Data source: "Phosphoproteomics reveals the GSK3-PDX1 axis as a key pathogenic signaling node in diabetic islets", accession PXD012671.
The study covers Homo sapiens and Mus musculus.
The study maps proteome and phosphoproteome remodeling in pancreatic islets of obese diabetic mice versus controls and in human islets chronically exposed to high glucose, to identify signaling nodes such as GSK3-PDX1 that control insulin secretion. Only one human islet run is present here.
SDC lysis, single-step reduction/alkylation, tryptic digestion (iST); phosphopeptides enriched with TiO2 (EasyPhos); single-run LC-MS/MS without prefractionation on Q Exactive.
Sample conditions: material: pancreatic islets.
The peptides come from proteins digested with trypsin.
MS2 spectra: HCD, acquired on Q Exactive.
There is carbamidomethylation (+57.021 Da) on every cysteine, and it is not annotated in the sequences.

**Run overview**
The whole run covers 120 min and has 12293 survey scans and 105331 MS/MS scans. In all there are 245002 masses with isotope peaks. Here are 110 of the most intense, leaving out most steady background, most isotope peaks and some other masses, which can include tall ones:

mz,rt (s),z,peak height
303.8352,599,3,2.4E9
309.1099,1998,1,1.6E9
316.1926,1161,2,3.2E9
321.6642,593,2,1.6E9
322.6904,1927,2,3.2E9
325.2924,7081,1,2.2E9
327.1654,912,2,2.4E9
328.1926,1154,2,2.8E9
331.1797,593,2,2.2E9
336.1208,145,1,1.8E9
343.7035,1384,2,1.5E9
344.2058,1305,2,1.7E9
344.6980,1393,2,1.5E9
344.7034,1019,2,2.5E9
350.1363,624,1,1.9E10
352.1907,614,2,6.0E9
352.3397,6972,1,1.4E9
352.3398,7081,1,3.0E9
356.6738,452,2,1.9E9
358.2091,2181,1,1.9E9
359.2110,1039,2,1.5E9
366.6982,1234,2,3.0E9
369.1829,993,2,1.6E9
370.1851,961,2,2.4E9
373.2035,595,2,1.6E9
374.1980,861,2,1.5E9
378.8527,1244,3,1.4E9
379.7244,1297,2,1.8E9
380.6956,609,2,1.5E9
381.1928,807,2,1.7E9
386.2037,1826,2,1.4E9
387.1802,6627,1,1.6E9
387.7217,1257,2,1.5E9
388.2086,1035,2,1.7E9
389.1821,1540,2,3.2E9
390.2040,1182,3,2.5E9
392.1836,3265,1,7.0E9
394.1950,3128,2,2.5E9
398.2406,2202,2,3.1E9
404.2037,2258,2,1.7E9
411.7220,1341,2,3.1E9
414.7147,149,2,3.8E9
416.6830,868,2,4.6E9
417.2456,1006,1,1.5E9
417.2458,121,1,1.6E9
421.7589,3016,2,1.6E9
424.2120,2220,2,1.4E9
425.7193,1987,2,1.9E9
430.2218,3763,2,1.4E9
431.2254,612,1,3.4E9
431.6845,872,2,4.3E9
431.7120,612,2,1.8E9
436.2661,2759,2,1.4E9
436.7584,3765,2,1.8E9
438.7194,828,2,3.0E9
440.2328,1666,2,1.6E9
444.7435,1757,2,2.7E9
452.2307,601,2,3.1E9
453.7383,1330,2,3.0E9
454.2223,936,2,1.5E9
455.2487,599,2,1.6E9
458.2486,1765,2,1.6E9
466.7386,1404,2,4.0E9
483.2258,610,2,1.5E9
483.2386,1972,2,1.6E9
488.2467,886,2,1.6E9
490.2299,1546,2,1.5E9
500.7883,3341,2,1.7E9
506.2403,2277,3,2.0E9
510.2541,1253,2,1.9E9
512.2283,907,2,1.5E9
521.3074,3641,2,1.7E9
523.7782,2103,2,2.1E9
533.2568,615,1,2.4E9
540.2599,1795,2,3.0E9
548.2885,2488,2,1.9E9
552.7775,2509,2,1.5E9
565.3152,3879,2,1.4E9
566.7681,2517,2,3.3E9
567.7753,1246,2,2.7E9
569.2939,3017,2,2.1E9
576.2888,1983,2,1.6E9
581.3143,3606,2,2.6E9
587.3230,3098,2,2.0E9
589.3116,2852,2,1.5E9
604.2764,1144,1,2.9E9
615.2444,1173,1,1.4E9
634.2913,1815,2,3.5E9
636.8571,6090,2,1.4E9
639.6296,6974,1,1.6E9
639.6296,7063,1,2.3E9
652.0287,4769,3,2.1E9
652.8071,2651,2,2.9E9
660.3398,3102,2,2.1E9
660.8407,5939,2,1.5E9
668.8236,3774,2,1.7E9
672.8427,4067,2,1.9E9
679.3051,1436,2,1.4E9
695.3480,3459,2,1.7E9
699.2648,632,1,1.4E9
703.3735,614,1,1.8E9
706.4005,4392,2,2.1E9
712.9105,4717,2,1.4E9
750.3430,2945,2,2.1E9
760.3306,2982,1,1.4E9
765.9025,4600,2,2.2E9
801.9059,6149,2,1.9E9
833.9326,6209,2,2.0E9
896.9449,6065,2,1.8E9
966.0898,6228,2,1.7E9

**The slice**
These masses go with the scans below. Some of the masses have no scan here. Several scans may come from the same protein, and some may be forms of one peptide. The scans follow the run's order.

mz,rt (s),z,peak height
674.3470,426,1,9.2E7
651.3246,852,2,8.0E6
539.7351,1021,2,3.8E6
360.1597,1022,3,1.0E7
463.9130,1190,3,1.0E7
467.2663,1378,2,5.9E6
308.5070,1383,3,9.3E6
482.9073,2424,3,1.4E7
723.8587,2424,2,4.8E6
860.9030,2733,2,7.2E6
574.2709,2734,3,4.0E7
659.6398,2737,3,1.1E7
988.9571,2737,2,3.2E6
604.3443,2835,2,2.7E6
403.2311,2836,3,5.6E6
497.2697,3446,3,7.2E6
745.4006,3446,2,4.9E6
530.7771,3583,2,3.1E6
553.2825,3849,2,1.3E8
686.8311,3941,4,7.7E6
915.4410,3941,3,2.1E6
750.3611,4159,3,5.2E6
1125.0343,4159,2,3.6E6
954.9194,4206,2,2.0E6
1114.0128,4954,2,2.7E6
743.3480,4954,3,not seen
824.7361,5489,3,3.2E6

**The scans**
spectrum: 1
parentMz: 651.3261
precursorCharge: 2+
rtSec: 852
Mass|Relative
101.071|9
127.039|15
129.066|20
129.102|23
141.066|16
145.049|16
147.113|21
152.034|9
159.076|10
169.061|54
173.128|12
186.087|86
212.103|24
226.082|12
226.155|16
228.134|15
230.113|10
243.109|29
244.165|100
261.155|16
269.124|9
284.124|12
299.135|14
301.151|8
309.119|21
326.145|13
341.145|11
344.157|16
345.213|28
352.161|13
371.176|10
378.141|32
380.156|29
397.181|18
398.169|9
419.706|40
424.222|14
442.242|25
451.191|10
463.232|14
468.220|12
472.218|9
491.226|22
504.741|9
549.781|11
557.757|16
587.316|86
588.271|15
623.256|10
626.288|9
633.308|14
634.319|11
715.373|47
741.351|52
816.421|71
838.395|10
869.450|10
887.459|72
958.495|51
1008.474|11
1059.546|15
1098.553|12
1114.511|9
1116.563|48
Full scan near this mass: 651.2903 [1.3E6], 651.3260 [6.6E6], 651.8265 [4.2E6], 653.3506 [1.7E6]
Peaks accounted for: 147.113: y1; 244.165: y2; 345.213: y3; 715.373: y7; 816.421: y8; 887.459: y9; 958.495: y10; 1059.546: y11; 1116.563: y12; 186.087: b2; 243.109: b3; 344.157: b4; 129.102: y1-H2O; 226.155: y2-H2O; 869.450: y9-H2O; 1098.553: y12-H2O; 549.781: y12-H2O²⁺; 169.061: b2-NH3; 226.082: b3-NH3; 326.145: b4-H2O; 397.181: b5-H2O; 398.169: b5-NH3; 468.220: b6-H2O; 626.288: b8-H2O; 141.066: int. GT-H2O; 159.076: int. GT; 212.103: int. GTA-H2O; 230.113: int. GTA; 301.151: int. QAT; 101.071: imm. Q
First choice: GQGTAATGNQATPK - 99%
Protein: FK506-binding protein 15 (FKBP15, Q5T1M5)

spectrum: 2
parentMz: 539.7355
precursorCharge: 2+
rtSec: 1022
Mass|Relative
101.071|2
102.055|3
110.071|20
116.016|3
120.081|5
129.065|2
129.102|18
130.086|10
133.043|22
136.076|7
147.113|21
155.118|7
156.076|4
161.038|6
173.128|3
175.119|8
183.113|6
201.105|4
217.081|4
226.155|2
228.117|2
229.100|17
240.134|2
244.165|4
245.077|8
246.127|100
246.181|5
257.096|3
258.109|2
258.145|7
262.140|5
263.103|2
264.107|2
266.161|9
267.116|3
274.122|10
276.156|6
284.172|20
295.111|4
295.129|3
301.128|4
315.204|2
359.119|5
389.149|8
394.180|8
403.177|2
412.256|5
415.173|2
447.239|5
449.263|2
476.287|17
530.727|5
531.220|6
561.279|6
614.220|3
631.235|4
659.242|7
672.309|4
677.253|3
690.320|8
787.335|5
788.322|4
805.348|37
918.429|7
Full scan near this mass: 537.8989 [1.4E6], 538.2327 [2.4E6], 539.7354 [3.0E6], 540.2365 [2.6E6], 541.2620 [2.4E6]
Peaks accounted for: 147.113: y1; 284.172: y2; 447.239: y3; 561.279: y4; 690.320: y5; 805.348: y6; 403.177: y6²⁺; 918.429: y7; 274.122: b2; 389.149: b3; 129.102: y1-H2O; 130.086: y1-NH3; 266.161: y2-H2O; 672.309: y5-H2O; 787.335: y6-H2O; 788.322: y6-NH3; 614.220: b5-H2O; 133.043: a1; 246.127: a2; 530.727: p-H2O²⁺; 531.220: p-NH3²⁺; 217.081: int. DE-CO; 245.077: int. DE; 301.128: int. YH; 359.119: int. DEN; 415.173: int. NYH; 102.055: imm. E; 110.071: imm. H; 136.076: imm. Y
First choice: CLDENYHK - 99%
Protein: Homogentisate 1,2-dioxygenase (HGD, Q93099)

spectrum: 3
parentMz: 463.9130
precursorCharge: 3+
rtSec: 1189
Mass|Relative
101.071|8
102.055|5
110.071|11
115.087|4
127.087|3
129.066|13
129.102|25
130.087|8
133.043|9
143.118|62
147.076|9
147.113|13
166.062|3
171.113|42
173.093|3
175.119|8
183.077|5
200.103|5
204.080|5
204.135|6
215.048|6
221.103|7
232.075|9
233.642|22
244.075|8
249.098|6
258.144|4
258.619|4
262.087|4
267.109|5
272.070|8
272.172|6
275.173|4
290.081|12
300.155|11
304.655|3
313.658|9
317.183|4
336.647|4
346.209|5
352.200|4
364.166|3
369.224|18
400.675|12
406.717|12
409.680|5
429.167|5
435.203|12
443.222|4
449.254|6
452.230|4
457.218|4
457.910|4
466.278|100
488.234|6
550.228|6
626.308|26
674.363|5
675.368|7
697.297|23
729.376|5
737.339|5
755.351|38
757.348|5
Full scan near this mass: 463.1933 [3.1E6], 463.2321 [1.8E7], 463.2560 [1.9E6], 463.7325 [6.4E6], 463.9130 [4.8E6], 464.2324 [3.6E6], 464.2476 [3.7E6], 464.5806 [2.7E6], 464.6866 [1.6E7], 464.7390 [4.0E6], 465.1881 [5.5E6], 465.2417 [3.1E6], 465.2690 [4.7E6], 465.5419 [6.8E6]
Peaks accounted for: 147.113: y1; 275.173: y2; 346.209: y3; 267.109: b2; 409.680: b7²⁺; 129.102: y1-H2O; 130.087: y1-NH3; 258.144: y2-NH3; 249.098: b2-H2O; 336.647: b6-H2O²⁺; 400.675: b7-H2O²⁺; 457.218: b8-H2O²⁺; 102.055: a1; 457.910: p-H2O³⁺; 101.071: imm. Q; 110.071: imm. H
First choice: EHGTHQQLLAQK - 90%
Protein: ATP-dependent translocase ABCB1 (ABCB1, P08183) (or a close relative)

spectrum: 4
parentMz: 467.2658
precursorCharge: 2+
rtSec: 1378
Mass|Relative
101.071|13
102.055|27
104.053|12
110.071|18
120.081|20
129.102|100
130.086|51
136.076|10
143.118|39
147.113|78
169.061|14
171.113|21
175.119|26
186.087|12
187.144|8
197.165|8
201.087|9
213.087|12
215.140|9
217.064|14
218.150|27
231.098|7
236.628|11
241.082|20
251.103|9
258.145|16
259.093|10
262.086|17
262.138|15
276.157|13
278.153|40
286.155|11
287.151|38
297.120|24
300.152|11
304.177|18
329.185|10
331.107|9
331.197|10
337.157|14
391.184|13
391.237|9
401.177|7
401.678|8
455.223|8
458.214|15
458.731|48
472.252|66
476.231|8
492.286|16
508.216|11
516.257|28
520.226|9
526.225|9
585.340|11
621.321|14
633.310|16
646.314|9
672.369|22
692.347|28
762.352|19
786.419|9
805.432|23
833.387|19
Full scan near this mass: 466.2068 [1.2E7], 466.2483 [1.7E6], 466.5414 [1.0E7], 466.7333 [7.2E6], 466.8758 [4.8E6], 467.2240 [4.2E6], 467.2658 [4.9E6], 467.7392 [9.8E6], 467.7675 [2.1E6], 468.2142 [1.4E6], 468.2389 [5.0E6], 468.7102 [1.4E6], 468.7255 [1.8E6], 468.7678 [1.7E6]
Peaks accounted for: 147.113: y1; 262.138: y2; 692.347: y6; 805.432: y7; 129.102: y1-H2O; 130.086: y1-NH3; 287.151: y5-H2O²⁺; 102.055: imm. E
First choice: KLTSELDK - 98%
Protein: Serine/threonine-protein kinase MRCK alpha (CDC42BPA, Q5VT25)

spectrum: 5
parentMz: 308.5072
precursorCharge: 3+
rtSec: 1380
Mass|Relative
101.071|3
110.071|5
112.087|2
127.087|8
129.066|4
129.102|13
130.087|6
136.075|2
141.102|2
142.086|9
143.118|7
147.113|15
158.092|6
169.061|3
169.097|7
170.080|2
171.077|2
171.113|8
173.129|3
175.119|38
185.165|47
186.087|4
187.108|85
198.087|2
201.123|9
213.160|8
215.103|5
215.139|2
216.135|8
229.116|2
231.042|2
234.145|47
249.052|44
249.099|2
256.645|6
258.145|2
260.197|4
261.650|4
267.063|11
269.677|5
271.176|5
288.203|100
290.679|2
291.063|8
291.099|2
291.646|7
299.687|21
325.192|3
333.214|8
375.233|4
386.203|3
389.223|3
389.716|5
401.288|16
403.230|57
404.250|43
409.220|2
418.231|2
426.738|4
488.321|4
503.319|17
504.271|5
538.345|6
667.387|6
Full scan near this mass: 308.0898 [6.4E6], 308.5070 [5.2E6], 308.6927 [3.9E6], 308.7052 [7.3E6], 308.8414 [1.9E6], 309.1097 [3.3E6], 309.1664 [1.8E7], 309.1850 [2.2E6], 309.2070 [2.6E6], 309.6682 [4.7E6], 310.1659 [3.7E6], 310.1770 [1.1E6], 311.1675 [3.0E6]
Peaks accounted for: 175.119: y1; 288.203: y2; 401.288: y3; 538.345: y4; 269.677: y4²⁺; 667.387: y5; 426.738: y7²⁺; 129.066: b2; 158.092: y1-NH3; 271.176: y2-NH3; 325.192: y5-H2O²⁺; 389.223: y6-H2O²⁺; 389.716: y6-NH3²⁺; 101.071: a2; 110.071: imm. H; 112.087: imm. R-NH3
First choice: AGQEHLLR - 99%
Protein: UDP-N-acetylhexosamine pyrophosphorylase-like protein 1 (UAP1L1, Q3KQV9) (or a close relative)

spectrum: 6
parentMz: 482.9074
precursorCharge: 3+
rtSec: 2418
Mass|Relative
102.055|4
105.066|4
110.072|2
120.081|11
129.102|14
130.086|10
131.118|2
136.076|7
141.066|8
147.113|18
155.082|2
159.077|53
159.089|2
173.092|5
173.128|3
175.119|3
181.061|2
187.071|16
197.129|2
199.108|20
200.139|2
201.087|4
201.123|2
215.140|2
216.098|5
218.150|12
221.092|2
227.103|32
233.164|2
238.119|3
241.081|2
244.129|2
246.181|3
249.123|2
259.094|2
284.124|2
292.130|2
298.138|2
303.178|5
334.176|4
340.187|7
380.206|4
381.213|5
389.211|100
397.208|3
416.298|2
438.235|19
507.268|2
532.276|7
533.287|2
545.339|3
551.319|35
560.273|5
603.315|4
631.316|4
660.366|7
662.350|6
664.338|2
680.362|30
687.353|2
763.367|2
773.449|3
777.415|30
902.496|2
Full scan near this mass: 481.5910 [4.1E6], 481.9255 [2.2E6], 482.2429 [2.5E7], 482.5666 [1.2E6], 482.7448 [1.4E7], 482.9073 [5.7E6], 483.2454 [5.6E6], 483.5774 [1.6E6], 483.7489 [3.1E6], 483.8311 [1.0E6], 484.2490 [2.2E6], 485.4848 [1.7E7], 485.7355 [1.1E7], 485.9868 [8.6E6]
Peaks accounted for: 147.113: y1; 416.298: y3; 545.339: y4; 660.366: y5; 773.449: y6; 902.496: y7; 216.098: b2; 129.102: y1-H2O; 130.086: y1-NH3; 200.139: y3-NH3²⁺; 507.268: y8-H2O²⁺; 102.055: imm. E
First choice: SQAEEEIDEIRK - 90%
Protein: FK506-binding protein 15 (FKBP15, Q5T1M5)
Looks chimeric with: DAPELGYAK, 2+, precursor 482.24. Ions: 187.071: b2; 218.150: y2; 284.124: b3; 381.213: y3; 438.235: y4; 551.319: y5; 680.362: y6; 777.415: y7

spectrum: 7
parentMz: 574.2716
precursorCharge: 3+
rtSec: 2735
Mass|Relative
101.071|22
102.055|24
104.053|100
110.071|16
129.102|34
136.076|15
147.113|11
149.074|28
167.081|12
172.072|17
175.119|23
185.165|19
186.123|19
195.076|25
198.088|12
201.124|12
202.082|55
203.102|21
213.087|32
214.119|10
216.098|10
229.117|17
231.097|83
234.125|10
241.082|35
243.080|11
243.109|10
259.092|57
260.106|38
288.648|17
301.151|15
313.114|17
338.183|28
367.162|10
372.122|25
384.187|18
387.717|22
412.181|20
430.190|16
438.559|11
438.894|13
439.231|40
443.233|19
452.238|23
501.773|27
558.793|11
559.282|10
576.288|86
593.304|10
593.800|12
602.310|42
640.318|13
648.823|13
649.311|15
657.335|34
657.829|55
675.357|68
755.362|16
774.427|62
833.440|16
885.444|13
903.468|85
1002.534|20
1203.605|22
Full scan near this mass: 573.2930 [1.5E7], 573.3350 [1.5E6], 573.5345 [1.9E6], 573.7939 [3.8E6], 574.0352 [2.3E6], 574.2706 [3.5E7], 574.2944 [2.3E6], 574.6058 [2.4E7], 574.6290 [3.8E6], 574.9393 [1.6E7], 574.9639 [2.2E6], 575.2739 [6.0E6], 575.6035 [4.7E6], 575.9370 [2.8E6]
Peaks accounted for: 175.119: y1; 338.183: y2; 439.231: y3; 576.288: y4; 288.648: y4²⁺; 675.357: y5; 774.427: y6; 387.717: y6²⁺; 903.468: y7; 452.238: y7²⁺; 1002.534: y8; 501.773: y8²⁺; 558.793: y9²⁺; 1203.605: y10; 602.310: y10²⁺; 259.092: b2; 443.233: y7-H2O²⁺; 593.304: y10-H2O²⁺; 593.800: y10-NH3²⁺; 657.829: y11-NH3²⁺; 241.082: b2-H2O; 372.122: b3-H2O; 102.055: a1; 231.097: a2; 186.123: int. NV-CO; 198.088: int. QS-H2O; 201.124: int. VE-CO; 202.082: int. SN; 214.119: int. NV; 216.098: int. QS; 229.117: int. VE; 260.106: int. MQ; 301.151: int. SNV; 430.190: int. SNVE; 101.071: imm. Q; 104.053: imm. M; 110.071: imm. H; 136.076: imm. Y
First choice: EEMQSNVEVVHTYR - 99%
Protein: Protein NDRG1 (NDRG1, Q92597)

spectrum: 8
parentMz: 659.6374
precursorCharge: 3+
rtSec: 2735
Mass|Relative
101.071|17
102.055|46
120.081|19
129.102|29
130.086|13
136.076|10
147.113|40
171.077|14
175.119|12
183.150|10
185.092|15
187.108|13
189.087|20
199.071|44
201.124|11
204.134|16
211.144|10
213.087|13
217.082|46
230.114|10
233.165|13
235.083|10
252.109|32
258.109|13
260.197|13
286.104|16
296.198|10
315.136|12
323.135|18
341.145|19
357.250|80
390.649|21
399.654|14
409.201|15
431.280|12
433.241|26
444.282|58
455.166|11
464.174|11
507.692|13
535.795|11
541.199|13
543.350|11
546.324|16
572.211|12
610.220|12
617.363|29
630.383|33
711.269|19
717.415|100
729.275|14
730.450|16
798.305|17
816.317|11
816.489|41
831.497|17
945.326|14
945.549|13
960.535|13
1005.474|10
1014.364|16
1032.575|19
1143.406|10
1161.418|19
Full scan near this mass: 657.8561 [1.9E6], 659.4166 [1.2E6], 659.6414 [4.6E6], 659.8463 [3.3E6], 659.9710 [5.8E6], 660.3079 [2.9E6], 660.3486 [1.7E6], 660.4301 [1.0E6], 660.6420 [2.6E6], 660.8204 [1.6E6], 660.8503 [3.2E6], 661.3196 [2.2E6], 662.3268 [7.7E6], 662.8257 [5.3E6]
Peaks accounted for: 147.113: y1; 260.197: y2; 357.250: y3; 444.282: y4; 543.350: y5; 630.383: y6; 717.415: y7; 816.489: y8; 252.109: b2; 541.199: b5; 729.275: b7; 816.317: b8; 129.102: y1-H2O; 130.086: y1-NH3; 235.083: b2-NH3; 610.220: b6-H2O; 711.269: b7-H2O; 798.305: b8-H2O; 399.654: b8-H2O²⁺; 464.174: b9-H2O²⁺; 507.692: b10-H2O²⁺; 572.211: b11-H2O²⁺; 171.077: int. ST-H2O; 183.150: int. PL-CO; 185.092: int. SP; 187.108: int. VS; 189.087: int. ST; 199.071: int. SE-H2O; 211.144: int. PL; 217.082: int. SE; 102.055: imm. E
First choice: NHSDSSTSESEVSSVSPLK - 99%
Protein: Serine/threonine-protein phosphatase 4 regulatory subunit 2 (PPP4R2, Q9NY27)
Looks chimeric with: ETQETLALTQGK, 2+, precursor 659.85. Ions: 204.134: y2; 433.241: y4; 546.324: y5; 617.363: y6; 730.450: y7; 831.497: y8; 960.535: y9

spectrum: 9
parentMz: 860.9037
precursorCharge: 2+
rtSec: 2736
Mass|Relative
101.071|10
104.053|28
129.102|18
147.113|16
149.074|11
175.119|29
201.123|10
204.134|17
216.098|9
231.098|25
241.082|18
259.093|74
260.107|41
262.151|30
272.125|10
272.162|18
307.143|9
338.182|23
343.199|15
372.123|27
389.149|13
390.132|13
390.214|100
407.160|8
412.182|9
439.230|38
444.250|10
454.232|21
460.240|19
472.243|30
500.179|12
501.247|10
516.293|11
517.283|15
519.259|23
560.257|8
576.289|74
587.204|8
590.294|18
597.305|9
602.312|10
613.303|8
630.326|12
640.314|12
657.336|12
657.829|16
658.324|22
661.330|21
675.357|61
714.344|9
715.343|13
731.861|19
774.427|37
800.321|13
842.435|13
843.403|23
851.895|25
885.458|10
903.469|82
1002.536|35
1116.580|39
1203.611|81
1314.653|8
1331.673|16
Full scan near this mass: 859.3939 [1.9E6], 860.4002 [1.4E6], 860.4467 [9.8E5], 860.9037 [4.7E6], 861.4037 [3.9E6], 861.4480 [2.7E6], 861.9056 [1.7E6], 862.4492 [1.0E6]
Same neutral mass as scan 7, in a different charge state and at about the same time. Recurring here: that scan's y3, y4, y5, y6, y7, y8, y10 and y10²⁺.
Peaks accounted for: 175.119: y1; 338.182: y2; 439.230: y3; 576.289: y4; 675.357: y5; 774.427: y6; 903.469: y7; 1002.536: y8; 1116.580: y9; 1203.611: y10; 602.312: y10²⁺; 1331.673: y11; 731.861: y12²⁺; 259.093: b2; 390.132: b3; 885.458: y7-H2O; 1314.653: y11-NH3; 657.829: y11-NH3²⁺; 241.082: b2-H2O; 372.123: b3-H2O; 500.179: b4-H2O; 800.321: b7-H2O; 231.098: a2; 851.895: p-H2O²⁺; 216.098: int. QS; 260.107: int. MQ; 389.149: int. EMQ; 501.247: int. VHTY; 101.071: imm. Q; 104.053: imm. M
First choice: EEMQSNVEVVHTYR - 99%
Protein: Protein NDRG1 (NDRG1, Q92597)

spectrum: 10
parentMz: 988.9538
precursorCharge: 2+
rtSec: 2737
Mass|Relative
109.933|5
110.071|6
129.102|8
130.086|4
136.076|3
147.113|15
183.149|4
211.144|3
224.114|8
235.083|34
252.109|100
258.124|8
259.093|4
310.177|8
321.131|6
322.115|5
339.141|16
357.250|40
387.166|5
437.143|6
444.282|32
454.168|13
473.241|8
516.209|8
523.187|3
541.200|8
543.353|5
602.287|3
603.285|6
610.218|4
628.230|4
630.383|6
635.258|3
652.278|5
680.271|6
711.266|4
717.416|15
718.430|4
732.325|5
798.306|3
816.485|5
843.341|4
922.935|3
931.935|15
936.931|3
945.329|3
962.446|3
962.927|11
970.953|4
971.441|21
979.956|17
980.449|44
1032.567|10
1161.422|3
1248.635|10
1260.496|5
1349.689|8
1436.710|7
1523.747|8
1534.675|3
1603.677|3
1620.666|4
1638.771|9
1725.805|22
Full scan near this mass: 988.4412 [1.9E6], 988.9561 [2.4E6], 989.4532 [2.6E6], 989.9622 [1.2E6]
Same neutral mass as scan 8, at another charge and at about the same time. The peaks in common include scan 8's b5, y1, y3, y4, y5, y6, y7 and y8.
Peaks accounted for: 147.113: y1; 357.250: y3; 444.282: y4; 543.353: y5; 630.383: y6; 717.416: y7; 816.485: y8; 1032.567: y10; 1248.635: y12; 1349.689: y13; 1436.710: y14; 1523.747: y15; 1638.771: y16; 1725.805: y17; 931.935: y18²⁺; 252.109: b2; 339.141: b3; 454.168: b4; 541.200: b5; 628.230: b6; 1161.422: b11; 1260.496: b12; 1620.666: b16; 129.102: y1-H2O; 130.086: y1-NH3; 922.935: y18-H2O²⁺; 235.083: b2-NH3; 321.131: b3-H2O; 322.115: b3-NH3; 437.143: b4-NH3; 523.187: b5-H2O; 610.218: b6-H2O; 711.266: b7-H2O; 798.306: b8-H2O; 224.114: a2; 979.956: p-H2O²⁺; 980.449: p-NH3²⁺; 183.149: int. PL-CO; 211.144: int. PL; 110.071: imm. H
First choice: NHSDSSTSESEVSSVSPLK - 99%
Protein: Serine/threonine-protein phosphatase 4 regulatory subunit 2 (PPP4R2, Q9NY27)

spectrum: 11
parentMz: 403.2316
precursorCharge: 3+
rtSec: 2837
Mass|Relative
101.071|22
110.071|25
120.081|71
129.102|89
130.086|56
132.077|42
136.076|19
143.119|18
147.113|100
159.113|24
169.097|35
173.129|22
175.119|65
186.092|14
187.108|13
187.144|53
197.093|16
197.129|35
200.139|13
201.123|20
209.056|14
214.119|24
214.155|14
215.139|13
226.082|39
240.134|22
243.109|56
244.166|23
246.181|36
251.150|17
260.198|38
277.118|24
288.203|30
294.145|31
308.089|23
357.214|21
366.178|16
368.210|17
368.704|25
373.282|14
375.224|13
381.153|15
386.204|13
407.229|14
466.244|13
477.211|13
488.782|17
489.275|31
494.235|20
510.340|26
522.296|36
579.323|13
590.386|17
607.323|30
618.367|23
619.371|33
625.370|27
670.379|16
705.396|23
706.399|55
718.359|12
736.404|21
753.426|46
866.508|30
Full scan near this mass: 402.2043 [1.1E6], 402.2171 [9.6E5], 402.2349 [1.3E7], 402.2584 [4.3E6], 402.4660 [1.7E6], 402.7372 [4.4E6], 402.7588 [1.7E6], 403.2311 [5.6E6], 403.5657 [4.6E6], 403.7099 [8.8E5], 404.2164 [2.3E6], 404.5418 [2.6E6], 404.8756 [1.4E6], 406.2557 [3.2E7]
Peaks accounted for: 147.113: y1; 260.198: y2; 373.282: y3; 187.144: y3²⁺; 510.340: y4; 625.370: y5; 753.426: y6; 866.508: y7; 214.119: b2; 129.102: y1-H2O; 130.086: y1-NH3; 736.404: y6-NH3; 368.210: y6-H2O²⁺; 368.704: y6-NH3²⁺; 488.782: y8-H2O²⁺; 489.275: y8-NH3²⁺; 197.093: b2-NH3; 366.178: int. DHL; 381.153: int. QDH; 494.235: int. IQDH; 101.071: imm. Q; 110.071: imm. H
First choice: VNQIQDHLLK - 99%
Protein: TBC1 domain family member 5 (TBC1D5, Q92609)

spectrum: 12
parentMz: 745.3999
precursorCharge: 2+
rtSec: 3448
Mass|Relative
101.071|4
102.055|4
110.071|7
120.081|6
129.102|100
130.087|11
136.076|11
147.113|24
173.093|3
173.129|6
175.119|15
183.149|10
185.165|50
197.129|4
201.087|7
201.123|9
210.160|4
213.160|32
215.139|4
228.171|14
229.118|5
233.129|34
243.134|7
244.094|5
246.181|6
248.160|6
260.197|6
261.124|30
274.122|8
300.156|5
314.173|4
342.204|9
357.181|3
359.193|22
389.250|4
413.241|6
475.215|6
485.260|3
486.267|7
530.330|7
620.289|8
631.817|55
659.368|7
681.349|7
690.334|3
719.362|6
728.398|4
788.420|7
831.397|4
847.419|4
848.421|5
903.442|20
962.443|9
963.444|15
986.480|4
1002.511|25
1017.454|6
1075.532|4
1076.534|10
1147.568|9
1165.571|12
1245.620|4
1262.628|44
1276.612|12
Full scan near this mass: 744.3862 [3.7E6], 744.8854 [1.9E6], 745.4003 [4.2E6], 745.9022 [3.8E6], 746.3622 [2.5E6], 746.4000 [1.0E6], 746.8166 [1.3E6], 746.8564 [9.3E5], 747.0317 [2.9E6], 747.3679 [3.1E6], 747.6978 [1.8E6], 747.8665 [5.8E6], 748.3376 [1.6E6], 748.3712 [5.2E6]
Peaks accounted for: 147.113: y1; 246.181: y2; 530.330: y5; 659.368: y6; 788.420: y7; 903.442: y8; 1002.511: y9; 1165.571: y10; 1262.628: y11; 631.817: y11²⁺; 681.349: y12²⁺; 228.171: b2; 129.102: y1-H2O; 130.087: y1-NH3; 1147.568: y10-H2O; 210.160: b2-H2O; 475.215: int. PYVD; 102.055: imm. E; 136.076: imm. Y
First choice: KVPYVDEEGNLVK - 99%
Protein: UDP-N-acetylhexosamine pyrophosphorylase-like protein 1 (UAP1L1, Q3KQV9)

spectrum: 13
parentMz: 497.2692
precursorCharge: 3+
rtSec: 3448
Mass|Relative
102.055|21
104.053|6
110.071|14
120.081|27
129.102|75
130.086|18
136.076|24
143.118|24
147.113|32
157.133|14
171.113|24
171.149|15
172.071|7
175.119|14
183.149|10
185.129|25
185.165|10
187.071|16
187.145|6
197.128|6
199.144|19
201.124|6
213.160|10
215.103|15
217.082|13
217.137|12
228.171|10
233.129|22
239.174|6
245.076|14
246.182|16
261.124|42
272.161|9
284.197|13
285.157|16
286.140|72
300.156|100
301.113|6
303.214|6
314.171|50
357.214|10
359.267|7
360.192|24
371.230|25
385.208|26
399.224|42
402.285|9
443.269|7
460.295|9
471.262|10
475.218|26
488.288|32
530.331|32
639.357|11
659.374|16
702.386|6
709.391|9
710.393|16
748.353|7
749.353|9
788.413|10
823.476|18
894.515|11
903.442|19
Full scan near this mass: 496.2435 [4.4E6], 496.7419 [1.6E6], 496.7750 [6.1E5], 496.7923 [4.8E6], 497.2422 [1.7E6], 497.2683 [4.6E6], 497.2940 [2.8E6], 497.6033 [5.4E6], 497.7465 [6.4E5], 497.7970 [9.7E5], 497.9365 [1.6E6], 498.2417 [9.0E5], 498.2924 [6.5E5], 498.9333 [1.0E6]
The same neutral mass as scan 12, in a different charge state and at about the same time. Shared peaks include scan 12's b2, y1, y2, y5, y6, y7 and y8.
Peaks accounted for: 147.113: y1; 246.182: y2; 359.267: y3; 530.331: y5; 659.374: y6; 788.413: y7; 903.442: y8; 228.171: b2; 488.288: b4; 702.386: b6; 129.102: y1-H2O; 130.086: y1-NH3; 471.262: b4-NH3; 460.295: a4; 102.055: imm. E; 136.076: imm. Y
First choice: KVPYVDEEGNLVK - 99%
Protein: UDP-N-acetylhexosamine pyrophosphorylase-like protein 1 (UAP1L1, Q3KQV9)

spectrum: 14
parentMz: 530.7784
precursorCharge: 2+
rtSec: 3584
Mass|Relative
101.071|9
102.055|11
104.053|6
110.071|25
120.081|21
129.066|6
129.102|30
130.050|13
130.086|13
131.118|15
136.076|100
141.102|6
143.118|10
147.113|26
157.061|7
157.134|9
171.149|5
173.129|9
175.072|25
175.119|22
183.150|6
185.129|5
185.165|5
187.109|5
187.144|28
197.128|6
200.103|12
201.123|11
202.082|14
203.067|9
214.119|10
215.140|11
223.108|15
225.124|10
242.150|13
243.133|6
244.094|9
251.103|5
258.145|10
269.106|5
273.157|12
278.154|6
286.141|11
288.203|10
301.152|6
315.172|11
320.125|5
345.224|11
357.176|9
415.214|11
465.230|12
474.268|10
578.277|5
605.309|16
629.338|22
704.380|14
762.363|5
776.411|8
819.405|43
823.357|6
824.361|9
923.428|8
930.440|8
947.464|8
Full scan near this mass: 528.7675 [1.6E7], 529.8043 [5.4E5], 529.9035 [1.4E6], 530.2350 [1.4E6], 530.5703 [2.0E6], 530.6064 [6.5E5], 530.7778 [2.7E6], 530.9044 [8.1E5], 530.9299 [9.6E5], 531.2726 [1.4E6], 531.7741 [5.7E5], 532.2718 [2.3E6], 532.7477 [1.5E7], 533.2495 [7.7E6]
Peaks accounted for: 175.119: y1; 288.203: y2; 345.224: y3; 474.268: y4; 605.309: y5; 704.380: y6; 819.405: y7; 947.464: y8; 242.150: b2; 357.176: b3; 930.440: y8-NH3; 465.230: y8-H2O²⁺; 225.124: b2-NH3; 101.071: imm. Q; 102.055: imm. E; 104.053: imm. M
First choice: IQDVMEGLR - 99%
Protein: Pleckstrin homology domain-containing family A member 6 (PLEKHA6, Q9Y2H5)

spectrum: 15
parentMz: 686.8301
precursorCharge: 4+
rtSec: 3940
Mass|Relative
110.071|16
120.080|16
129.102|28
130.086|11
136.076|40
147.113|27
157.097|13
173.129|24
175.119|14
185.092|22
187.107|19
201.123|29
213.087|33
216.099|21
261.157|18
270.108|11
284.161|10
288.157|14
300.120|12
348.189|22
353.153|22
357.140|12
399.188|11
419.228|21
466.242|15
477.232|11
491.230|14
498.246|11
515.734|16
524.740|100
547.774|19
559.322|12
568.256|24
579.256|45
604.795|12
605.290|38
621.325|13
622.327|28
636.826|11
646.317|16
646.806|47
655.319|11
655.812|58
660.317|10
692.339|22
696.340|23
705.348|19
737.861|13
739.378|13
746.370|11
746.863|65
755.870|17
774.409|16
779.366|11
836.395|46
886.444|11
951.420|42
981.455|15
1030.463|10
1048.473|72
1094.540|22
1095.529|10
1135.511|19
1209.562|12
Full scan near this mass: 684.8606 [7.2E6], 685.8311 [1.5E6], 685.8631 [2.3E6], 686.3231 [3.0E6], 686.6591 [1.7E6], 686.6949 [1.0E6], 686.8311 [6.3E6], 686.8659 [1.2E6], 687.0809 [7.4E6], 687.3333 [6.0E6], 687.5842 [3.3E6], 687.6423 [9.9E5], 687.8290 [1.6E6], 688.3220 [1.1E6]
Peaks accounted for: 147.113: y1; 261.157: y3; 348.189: y4; 419.228: y5; 579.256: y6; 692.339: y7; 779.366: y8; 836.395: y9; 951.420: y10; 1048.473: y11; 524.740: y11²⁺; 1135.511: y12; 568.256: y12²⁺; 216.099: b2; 353.153: b3; 466.242: b4; 660.317: b6; 981.455: b9; 491.230: b9²⁺; 1094.540: b10; 547.774: b10²⁺; 1209.562: b11; 605.290: b11²⁺; 655.812: b12²⁺; 705.348: b13²⁺; 755.870: b14²⁺; 129.102: y1-H2O; 130.086: y1-NH3; 187.107: y2-NH3; 1030.463: y11-H2O; 515.734: y11-H2O²⁺; 646.806: b12-H2O²⁺; 696.340: b13-H2O²⁺; 746.863: b14-H2O²⁺; 157.097: int. SP-CO; 173.129: int. TV-CO; 185.092: int. SP; 201.123: int. TV; 213.087: int. PD; 270.108: int. PDG; 284.161: int. VSP; 288.157: int. TVS; 300.120: int. SPD; 357.140: int. SPDG; 399.188: int. VSPD; 110.071: imm. H; 136.076: imm. Y
First choice: TNHIGHTGYLN[Deamidated]TVTVSPDGSLCASGGK - 95%
Protein: Small ribosomal subunit protein RACK1 (RACK1, P63244)

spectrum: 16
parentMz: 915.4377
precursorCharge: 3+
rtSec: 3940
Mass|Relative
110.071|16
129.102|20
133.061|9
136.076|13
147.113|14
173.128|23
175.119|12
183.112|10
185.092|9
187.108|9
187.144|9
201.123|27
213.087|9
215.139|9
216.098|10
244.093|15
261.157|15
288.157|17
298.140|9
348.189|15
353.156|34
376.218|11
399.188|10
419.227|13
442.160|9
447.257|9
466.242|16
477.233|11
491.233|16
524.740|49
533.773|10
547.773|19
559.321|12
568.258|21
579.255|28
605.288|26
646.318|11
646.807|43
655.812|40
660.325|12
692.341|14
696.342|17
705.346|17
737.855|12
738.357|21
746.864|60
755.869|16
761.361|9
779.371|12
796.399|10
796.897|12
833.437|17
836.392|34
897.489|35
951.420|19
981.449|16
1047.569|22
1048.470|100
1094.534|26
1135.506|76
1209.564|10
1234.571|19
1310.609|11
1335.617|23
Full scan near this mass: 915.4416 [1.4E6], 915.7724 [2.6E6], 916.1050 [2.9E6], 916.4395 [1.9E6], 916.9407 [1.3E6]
Same neutral mass as scan 15, at another charge and at about the same time. Shared peaks include scan 15's y7, y8, y9, y10, y11, y11²⁺, y12 and y12²⁺.
Peaks accounted for: 147.113: y1; 261.157: y3; 348.189: y4; 419.227: y5; 579.255: y6; 692.341: y7; 779.371: y8; 836.392: y9; 951.420: y10; 1048.470: y11; 524.740: y11²⁺; 1135.506: y12; 568.258: y12²⁺; 1234.571: y13; 1335.617: y14; 216.098: b2; 353.156: b3; 466.242: b4; 660.325: b6; 761.361: b7; 981.449: b9; 491.233: b9²⁺; 1094.534: b10; 547.773: b10²⁺; 1209.564: b11; 605.288: b11²⁺; 1310.609: b12; 655.812: b12²⁺; 705.346: b13²⁺; 755.869: b14²⁺; 129.102: y1-H2O; 187.108: y2-NH3; 646.807: b12-H2O²⁺; 696.342: b13-H2O²⁺; 746.864: b14-H2O²⁺; 796.399: b15-H2O²⁺; 796.897: b15-NH3²⁺; 173.128: int. TV-CO; 183.112: int. TV-H2O; 185.092: int. SP; 201.123: int. TV; 213.087: int. PD; 288.157: int. TVS; 399.188: int. VSPD; 110.071: imm. H; 136.076: imm. Y
First choice: TNHIGHTGYLN[Deamidated]TVTVSPDGSLCASGGK - 99%
Protein: Small ribosomal subunit protein RACK1 (RACK1, P63244)

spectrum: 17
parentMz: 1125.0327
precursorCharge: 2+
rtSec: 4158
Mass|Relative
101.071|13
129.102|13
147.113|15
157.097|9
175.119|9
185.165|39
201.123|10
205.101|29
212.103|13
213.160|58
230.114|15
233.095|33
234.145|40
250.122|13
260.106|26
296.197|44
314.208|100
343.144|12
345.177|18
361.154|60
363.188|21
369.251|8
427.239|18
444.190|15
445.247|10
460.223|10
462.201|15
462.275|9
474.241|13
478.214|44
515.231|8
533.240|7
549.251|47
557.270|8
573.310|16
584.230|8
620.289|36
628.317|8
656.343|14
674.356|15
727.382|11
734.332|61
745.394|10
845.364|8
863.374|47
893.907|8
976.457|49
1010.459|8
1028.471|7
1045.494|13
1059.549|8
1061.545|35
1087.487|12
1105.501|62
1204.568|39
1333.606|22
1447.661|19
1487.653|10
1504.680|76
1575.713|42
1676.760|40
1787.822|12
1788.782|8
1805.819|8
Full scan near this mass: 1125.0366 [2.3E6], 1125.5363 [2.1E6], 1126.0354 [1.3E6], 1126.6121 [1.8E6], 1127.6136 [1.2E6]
Peaks accounted for: 147.113: y1; 234.145: y2; 363.188: y3; 478.214: y4; 549.251: y5; 620.289: y6; 734.332: y7; 863.374: y8; 976.457: y9; 1105.501: y10; 1204.568: y11; 1333.606: y12; 1447.661: y13; 1504.680: y14; 1575.713: y15; 1676.760: y16; 213.160: b2; 314.208: b3; 445.247: b4; 573.310: b5; 674.356: b6; 745.394: b7; 1045.494: b10; 129.102: y1-H2O; 345.177: y3-H2O; 845.364: y8-H2O; 1087.487: y10-H2O; 1487.653: y14-NH3; 893.907: y17-H2O²⁺; 296.197: b3-H2O; 427.239: b4-H2O; 656.343: b6-H2O; 727.382: b7-H2O; 1028.471: b10-NH3; 185.165: a2; 201.123: int. VT; 205.101: int. TM-CO; 212.103: int. QT-H2O; 230.114: int. QT; 233.095: int. TM; 260.106: int. MQ; 343.144: int. TMQ-H2O; 361.154: int. TMQ; 460.223: int. VTMQ; 462.201: int. TMQT; 101.071: imm. Q
First choice: LVTMQTAGNEVELENAADESK - 99%
Protein: ATP-dependent translocase ABCB1 (ABCB1, P08183)

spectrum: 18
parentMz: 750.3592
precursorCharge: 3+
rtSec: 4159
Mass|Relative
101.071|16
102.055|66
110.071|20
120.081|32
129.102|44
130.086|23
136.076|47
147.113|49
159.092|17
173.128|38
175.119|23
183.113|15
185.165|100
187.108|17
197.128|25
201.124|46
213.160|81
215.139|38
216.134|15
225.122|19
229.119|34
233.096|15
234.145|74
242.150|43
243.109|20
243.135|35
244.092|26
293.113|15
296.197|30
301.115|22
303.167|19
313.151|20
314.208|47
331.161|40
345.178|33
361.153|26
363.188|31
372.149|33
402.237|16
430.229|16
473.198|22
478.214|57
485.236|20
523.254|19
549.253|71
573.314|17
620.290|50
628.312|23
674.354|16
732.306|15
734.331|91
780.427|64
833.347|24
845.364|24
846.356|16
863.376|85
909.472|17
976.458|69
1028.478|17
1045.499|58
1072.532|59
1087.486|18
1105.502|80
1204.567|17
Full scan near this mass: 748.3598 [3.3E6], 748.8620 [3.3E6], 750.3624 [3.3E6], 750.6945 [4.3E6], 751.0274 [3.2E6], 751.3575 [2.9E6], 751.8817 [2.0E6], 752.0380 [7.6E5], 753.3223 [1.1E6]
Same neutral mass as scan 17, in a different charge state and at about the same time. The peaks in common include that scan's y4, y5, y6, y7, y8, y9, y10 and y11.
Peaks accounted for: 147.113: y1; 234.145: y2; 363.188: y3; 478.214: y4; 549.253: y5; 620.290: y6; 734.331: y7; 863.376: y8; 976.458: y9; 1105.502: y10; 1204.567: y11; 213.160: b2; 314.208: b3; 674.354: b6; 1045.499: b10; 129.102: y1-H2O; 130.086: y1-NH3; 216.134: y2-H2O; 345.178: y3-H2O; 845.364: y8-H2O; 846.356: y8-NH3; 1087.486: y10-H2O; 296.197: b3-H2O; 1028.478: b10-NH3; 185.165: a2; 173.128: int. VT-CO; 183.113: int. VT-H2O; 201.124: int. VT; 215.139: int. EL-CO; 225.122: int. EL-H2O; 229.119: int. EV; 233.096: int. TM; 243.109: int. AGN; 243.135: int. EL; 244.092: int. NE; 301.115: int. GNE; 361.153: int. TMQ; 372.149: int. AGNE; 101.071: imm. Q; 102.055: imm. E
First choice: LVTMQTAGNEVELENAADESK - 99%
Protein: ATP-dependent translocase ABCB1 (ABCB1, P08183)

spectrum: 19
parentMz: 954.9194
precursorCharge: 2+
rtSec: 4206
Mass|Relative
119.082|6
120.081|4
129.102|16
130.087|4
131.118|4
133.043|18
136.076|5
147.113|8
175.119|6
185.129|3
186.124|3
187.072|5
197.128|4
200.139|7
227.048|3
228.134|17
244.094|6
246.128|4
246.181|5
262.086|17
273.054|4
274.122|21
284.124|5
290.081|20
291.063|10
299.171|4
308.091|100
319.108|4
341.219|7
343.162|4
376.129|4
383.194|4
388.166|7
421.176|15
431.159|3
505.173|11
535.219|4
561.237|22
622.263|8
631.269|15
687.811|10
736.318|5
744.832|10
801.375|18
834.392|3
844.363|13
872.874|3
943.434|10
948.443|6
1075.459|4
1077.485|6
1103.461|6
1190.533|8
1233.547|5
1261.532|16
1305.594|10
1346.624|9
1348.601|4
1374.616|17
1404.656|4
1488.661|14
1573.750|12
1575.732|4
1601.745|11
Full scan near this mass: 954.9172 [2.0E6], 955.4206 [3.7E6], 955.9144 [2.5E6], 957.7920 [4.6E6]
Peaks accounted for: 147.113: y1; 246.181: y2; 834.392: y7; 948.443: y8; 1077.485: y9; 1305.594: y11; 1404.656: y12; 262.086: b2; 376.129: b3; 505.173: b4; 129.102: y1-H2O; 130.087: y1-NH3; 133.043: imm. C(cam)
First choice: TCNEVDLENSADWEVK - 90%
Protein: Rho GTPase-activating protein 10 (ARHGAP10, A1A4S6)

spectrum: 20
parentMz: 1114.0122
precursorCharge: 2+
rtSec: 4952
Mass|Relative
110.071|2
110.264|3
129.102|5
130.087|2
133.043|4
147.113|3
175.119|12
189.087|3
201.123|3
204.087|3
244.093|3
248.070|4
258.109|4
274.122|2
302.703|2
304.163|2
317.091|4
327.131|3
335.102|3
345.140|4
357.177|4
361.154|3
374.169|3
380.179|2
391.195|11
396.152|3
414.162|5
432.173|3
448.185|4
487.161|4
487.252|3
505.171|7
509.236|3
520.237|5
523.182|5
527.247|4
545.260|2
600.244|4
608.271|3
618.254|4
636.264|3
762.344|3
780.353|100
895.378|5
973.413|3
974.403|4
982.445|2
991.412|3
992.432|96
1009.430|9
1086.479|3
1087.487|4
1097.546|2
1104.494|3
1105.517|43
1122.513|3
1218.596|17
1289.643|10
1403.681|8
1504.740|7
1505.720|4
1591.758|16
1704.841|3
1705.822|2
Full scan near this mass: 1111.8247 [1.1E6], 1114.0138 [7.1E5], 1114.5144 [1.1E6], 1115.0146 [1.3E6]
Peaks accounted for: 175.119: y1; 304.163: y2; 391.195: y3; 520.237: y4; 780.353: y6; 895.378: y7; 992.432: y8; 1105.517: y9; 1218.596: y10; 1289.643: y11; 1403.681: y12; 1504.740: y13; 1591.758: y14; 1704.841: y15; 189.087: b2; 523.182: b5; 636.264: b6; 1009.430: b10; 1122.513: b11; 374.169: y3-NH3; 762.344: y6-H2O; 258.109: b3-H2O; 345.140: b4-H2O; 505.171: b5-H2O; 618.254: b6-H2O; 991.412: b10-H2O; 1104.494: b11-H2O; 608.271: a6; 201.123: int. IS; 248.070: int. SC; 274.122: int. CI; 317.091: int. SSC-H2O; 335.102: int. SSC; 361.154: int. SCI; 448.185: int. SSCI; 133.043: imm. C(cam)
First choice: STSSCISTNALLPDPYESER - 99%
Protein: Histone-lysine N-methyltransferase SETD7 (SETD7, Q8WTS6)

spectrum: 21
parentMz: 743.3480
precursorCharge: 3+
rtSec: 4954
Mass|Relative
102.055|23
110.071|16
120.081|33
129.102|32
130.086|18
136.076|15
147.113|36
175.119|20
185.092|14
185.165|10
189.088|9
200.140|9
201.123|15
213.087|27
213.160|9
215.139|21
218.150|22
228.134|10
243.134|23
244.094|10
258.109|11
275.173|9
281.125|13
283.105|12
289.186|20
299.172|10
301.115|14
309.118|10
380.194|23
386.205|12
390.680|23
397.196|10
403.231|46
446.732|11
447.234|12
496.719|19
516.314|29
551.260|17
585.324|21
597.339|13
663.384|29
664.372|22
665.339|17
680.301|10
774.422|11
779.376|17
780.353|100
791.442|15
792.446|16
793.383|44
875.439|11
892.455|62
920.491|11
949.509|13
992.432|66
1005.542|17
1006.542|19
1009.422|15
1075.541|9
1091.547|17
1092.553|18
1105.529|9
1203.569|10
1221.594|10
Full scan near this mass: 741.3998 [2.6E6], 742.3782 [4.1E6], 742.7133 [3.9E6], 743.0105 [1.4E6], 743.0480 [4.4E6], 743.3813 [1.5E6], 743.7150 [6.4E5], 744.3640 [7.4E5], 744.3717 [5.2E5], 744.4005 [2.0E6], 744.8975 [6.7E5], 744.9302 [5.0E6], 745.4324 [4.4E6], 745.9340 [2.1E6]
Peaks accounted for: 175.119: y1; 780.353: y6; 390.680: y6²⁺; 992.432: y8; 496.719: y8²⁺; 1105.529: y9; 189.088: b2; 1009.422: b10; 258.109: b3-H2O; 299.172: int. NAL; 102.055: imm. E; 136.076: imm. Y
First choice: STSSCISTNALLPDPYESER with an M+1 precursor - 90%
Protein: Histone-lysine N-methyltransferase SETD7 (SETD7, Q8WTS6)

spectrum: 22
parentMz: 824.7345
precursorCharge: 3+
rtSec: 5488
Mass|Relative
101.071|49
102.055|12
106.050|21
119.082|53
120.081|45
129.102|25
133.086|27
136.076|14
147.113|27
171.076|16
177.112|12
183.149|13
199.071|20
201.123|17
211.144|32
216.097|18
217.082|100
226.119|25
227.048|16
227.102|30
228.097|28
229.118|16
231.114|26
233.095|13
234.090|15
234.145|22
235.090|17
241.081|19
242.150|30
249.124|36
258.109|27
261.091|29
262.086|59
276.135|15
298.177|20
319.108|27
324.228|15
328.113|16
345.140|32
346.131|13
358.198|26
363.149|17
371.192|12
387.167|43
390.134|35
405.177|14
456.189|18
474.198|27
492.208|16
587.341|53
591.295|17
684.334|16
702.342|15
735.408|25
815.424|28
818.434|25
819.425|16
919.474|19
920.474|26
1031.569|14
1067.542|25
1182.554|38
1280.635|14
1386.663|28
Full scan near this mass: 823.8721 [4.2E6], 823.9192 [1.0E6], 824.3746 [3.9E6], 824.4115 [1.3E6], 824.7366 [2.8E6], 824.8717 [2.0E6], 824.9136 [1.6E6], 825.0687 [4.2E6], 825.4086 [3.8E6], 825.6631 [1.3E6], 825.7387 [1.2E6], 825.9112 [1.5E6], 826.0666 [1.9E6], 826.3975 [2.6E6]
Peaks accounted for: 106.050: y1; 235.090: y2; 363.149: y3; 405.177: b3; 492.208: b4; 702.342: b6; 815.424: b7; 217.082: y2-H2O; 345.140: y3-H2O; 346.131: y3-NH3; 387.167: b3-H2O; 474.198: b4-H2O; 684.334: b6-H2O; 102.055: a1; 249.124: a2; 298.177: int. SPL; 324.228: int. PLI; 371.192: int. LQE; 101.071: imm. Q; 120.081: imm. F
First choice: EFQSPLILDEDQAREPQLQES - 90%
Protein: UDP-N-acetylhexosamine pyrophosphorylase-like protein 1 (UAP1L1, Q3KQV9)

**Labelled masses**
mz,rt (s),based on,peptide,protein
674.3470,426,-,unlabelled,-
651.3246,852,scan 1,GQGTAATGNQATPK,FKBP15
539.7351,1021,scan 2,CLDENYHK,HGD
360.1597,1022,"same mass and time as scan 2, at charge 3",CLDENYHK,HGD
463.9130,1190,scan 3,EHGTHQQLLAQK,ABCB1 (or a close relative)
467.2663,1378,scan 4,KLTSELDK,CDC42BPA
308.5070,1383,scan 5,AGQEHLLR,UAP1L1 (or a close relative)
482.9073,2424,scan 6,SQAEEEIDEIRK,FKBP15
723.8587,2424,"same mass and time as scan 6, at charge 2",SQAEEEIDEIRK,FKBP15
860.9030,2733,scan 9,EEMQSNVEVVHTYR,NDRG1
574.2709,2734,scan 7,EEMQSNVEVVHTYR,NDRG1
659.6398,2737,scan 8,NHSDSSTSESEVSSVSPLK,PPP4R2
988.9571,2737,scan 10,NHSDSSTSESEVSSVSPLK,PPP4R2
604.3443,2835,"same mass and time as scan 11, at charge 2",VNQIQDHLLK,TBC1D5
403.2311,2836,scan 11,VNQIQDHLLK,TBC1D5
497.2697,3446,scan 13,KVPYVDEEGNLVK,UAP1L1
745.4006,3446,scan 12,KVPYVDEEGNLVK,UAP1L1
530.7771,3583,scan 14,IQDVMEGLR,PLEKHA6
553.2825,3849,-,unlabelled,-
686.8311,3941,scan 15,TNHIGHTGYLN[Deamidated]TVTVSPDGSLCASGGK,RACK1
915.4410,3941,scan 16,TNHIGHTGYLN[Deamidated]TVTVSPDGSLCASGGK,RACK1
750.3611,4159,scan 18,LVTMQTAGNEVELENAADESK,ABCB1
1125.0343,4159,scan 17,LVTMQTAGNEVELENAADESK,ABCB1
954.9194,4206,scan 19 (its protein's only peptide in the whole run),TCNEVDLENSADWEVK,ARHGAP10 (rests on one peptide)
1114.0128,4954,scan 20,STSSCISTNALLPDPYESER,SETD7
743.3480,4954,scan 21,STSSCISTNALLPDPYESER with an M+1 precursor,SETD7
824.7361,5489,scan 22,EFQSPLILDEDQAREPQLQES,UAP1L1

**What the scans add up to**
- Scans 1 and 6: 2 peptides of FK506-binding protein 15 (FKBP15, Q5T1M5). These scans cover residues 50-63 and 755-766 of its 1219 residues.
- Scans 3, 17 and 18: 2 peptides of ATP-dependent translocase ABCB1 (ABCB1, P08183). These scans cover residues 625-645 and 1253-1264 of its 1280 residues. 1 of the peptides could also come from a close relative.
- Scans 5, 12, 13 and 22: 3 peptides of UDP-N-acetylhexosamine pyrophosphorylase-like protein 1 (UAP1L1, Q3KQV9). These scans cover residues 14-21, 360-372 and 487-507 of its 507 residues. 1 of the peptides could also come from a close relative.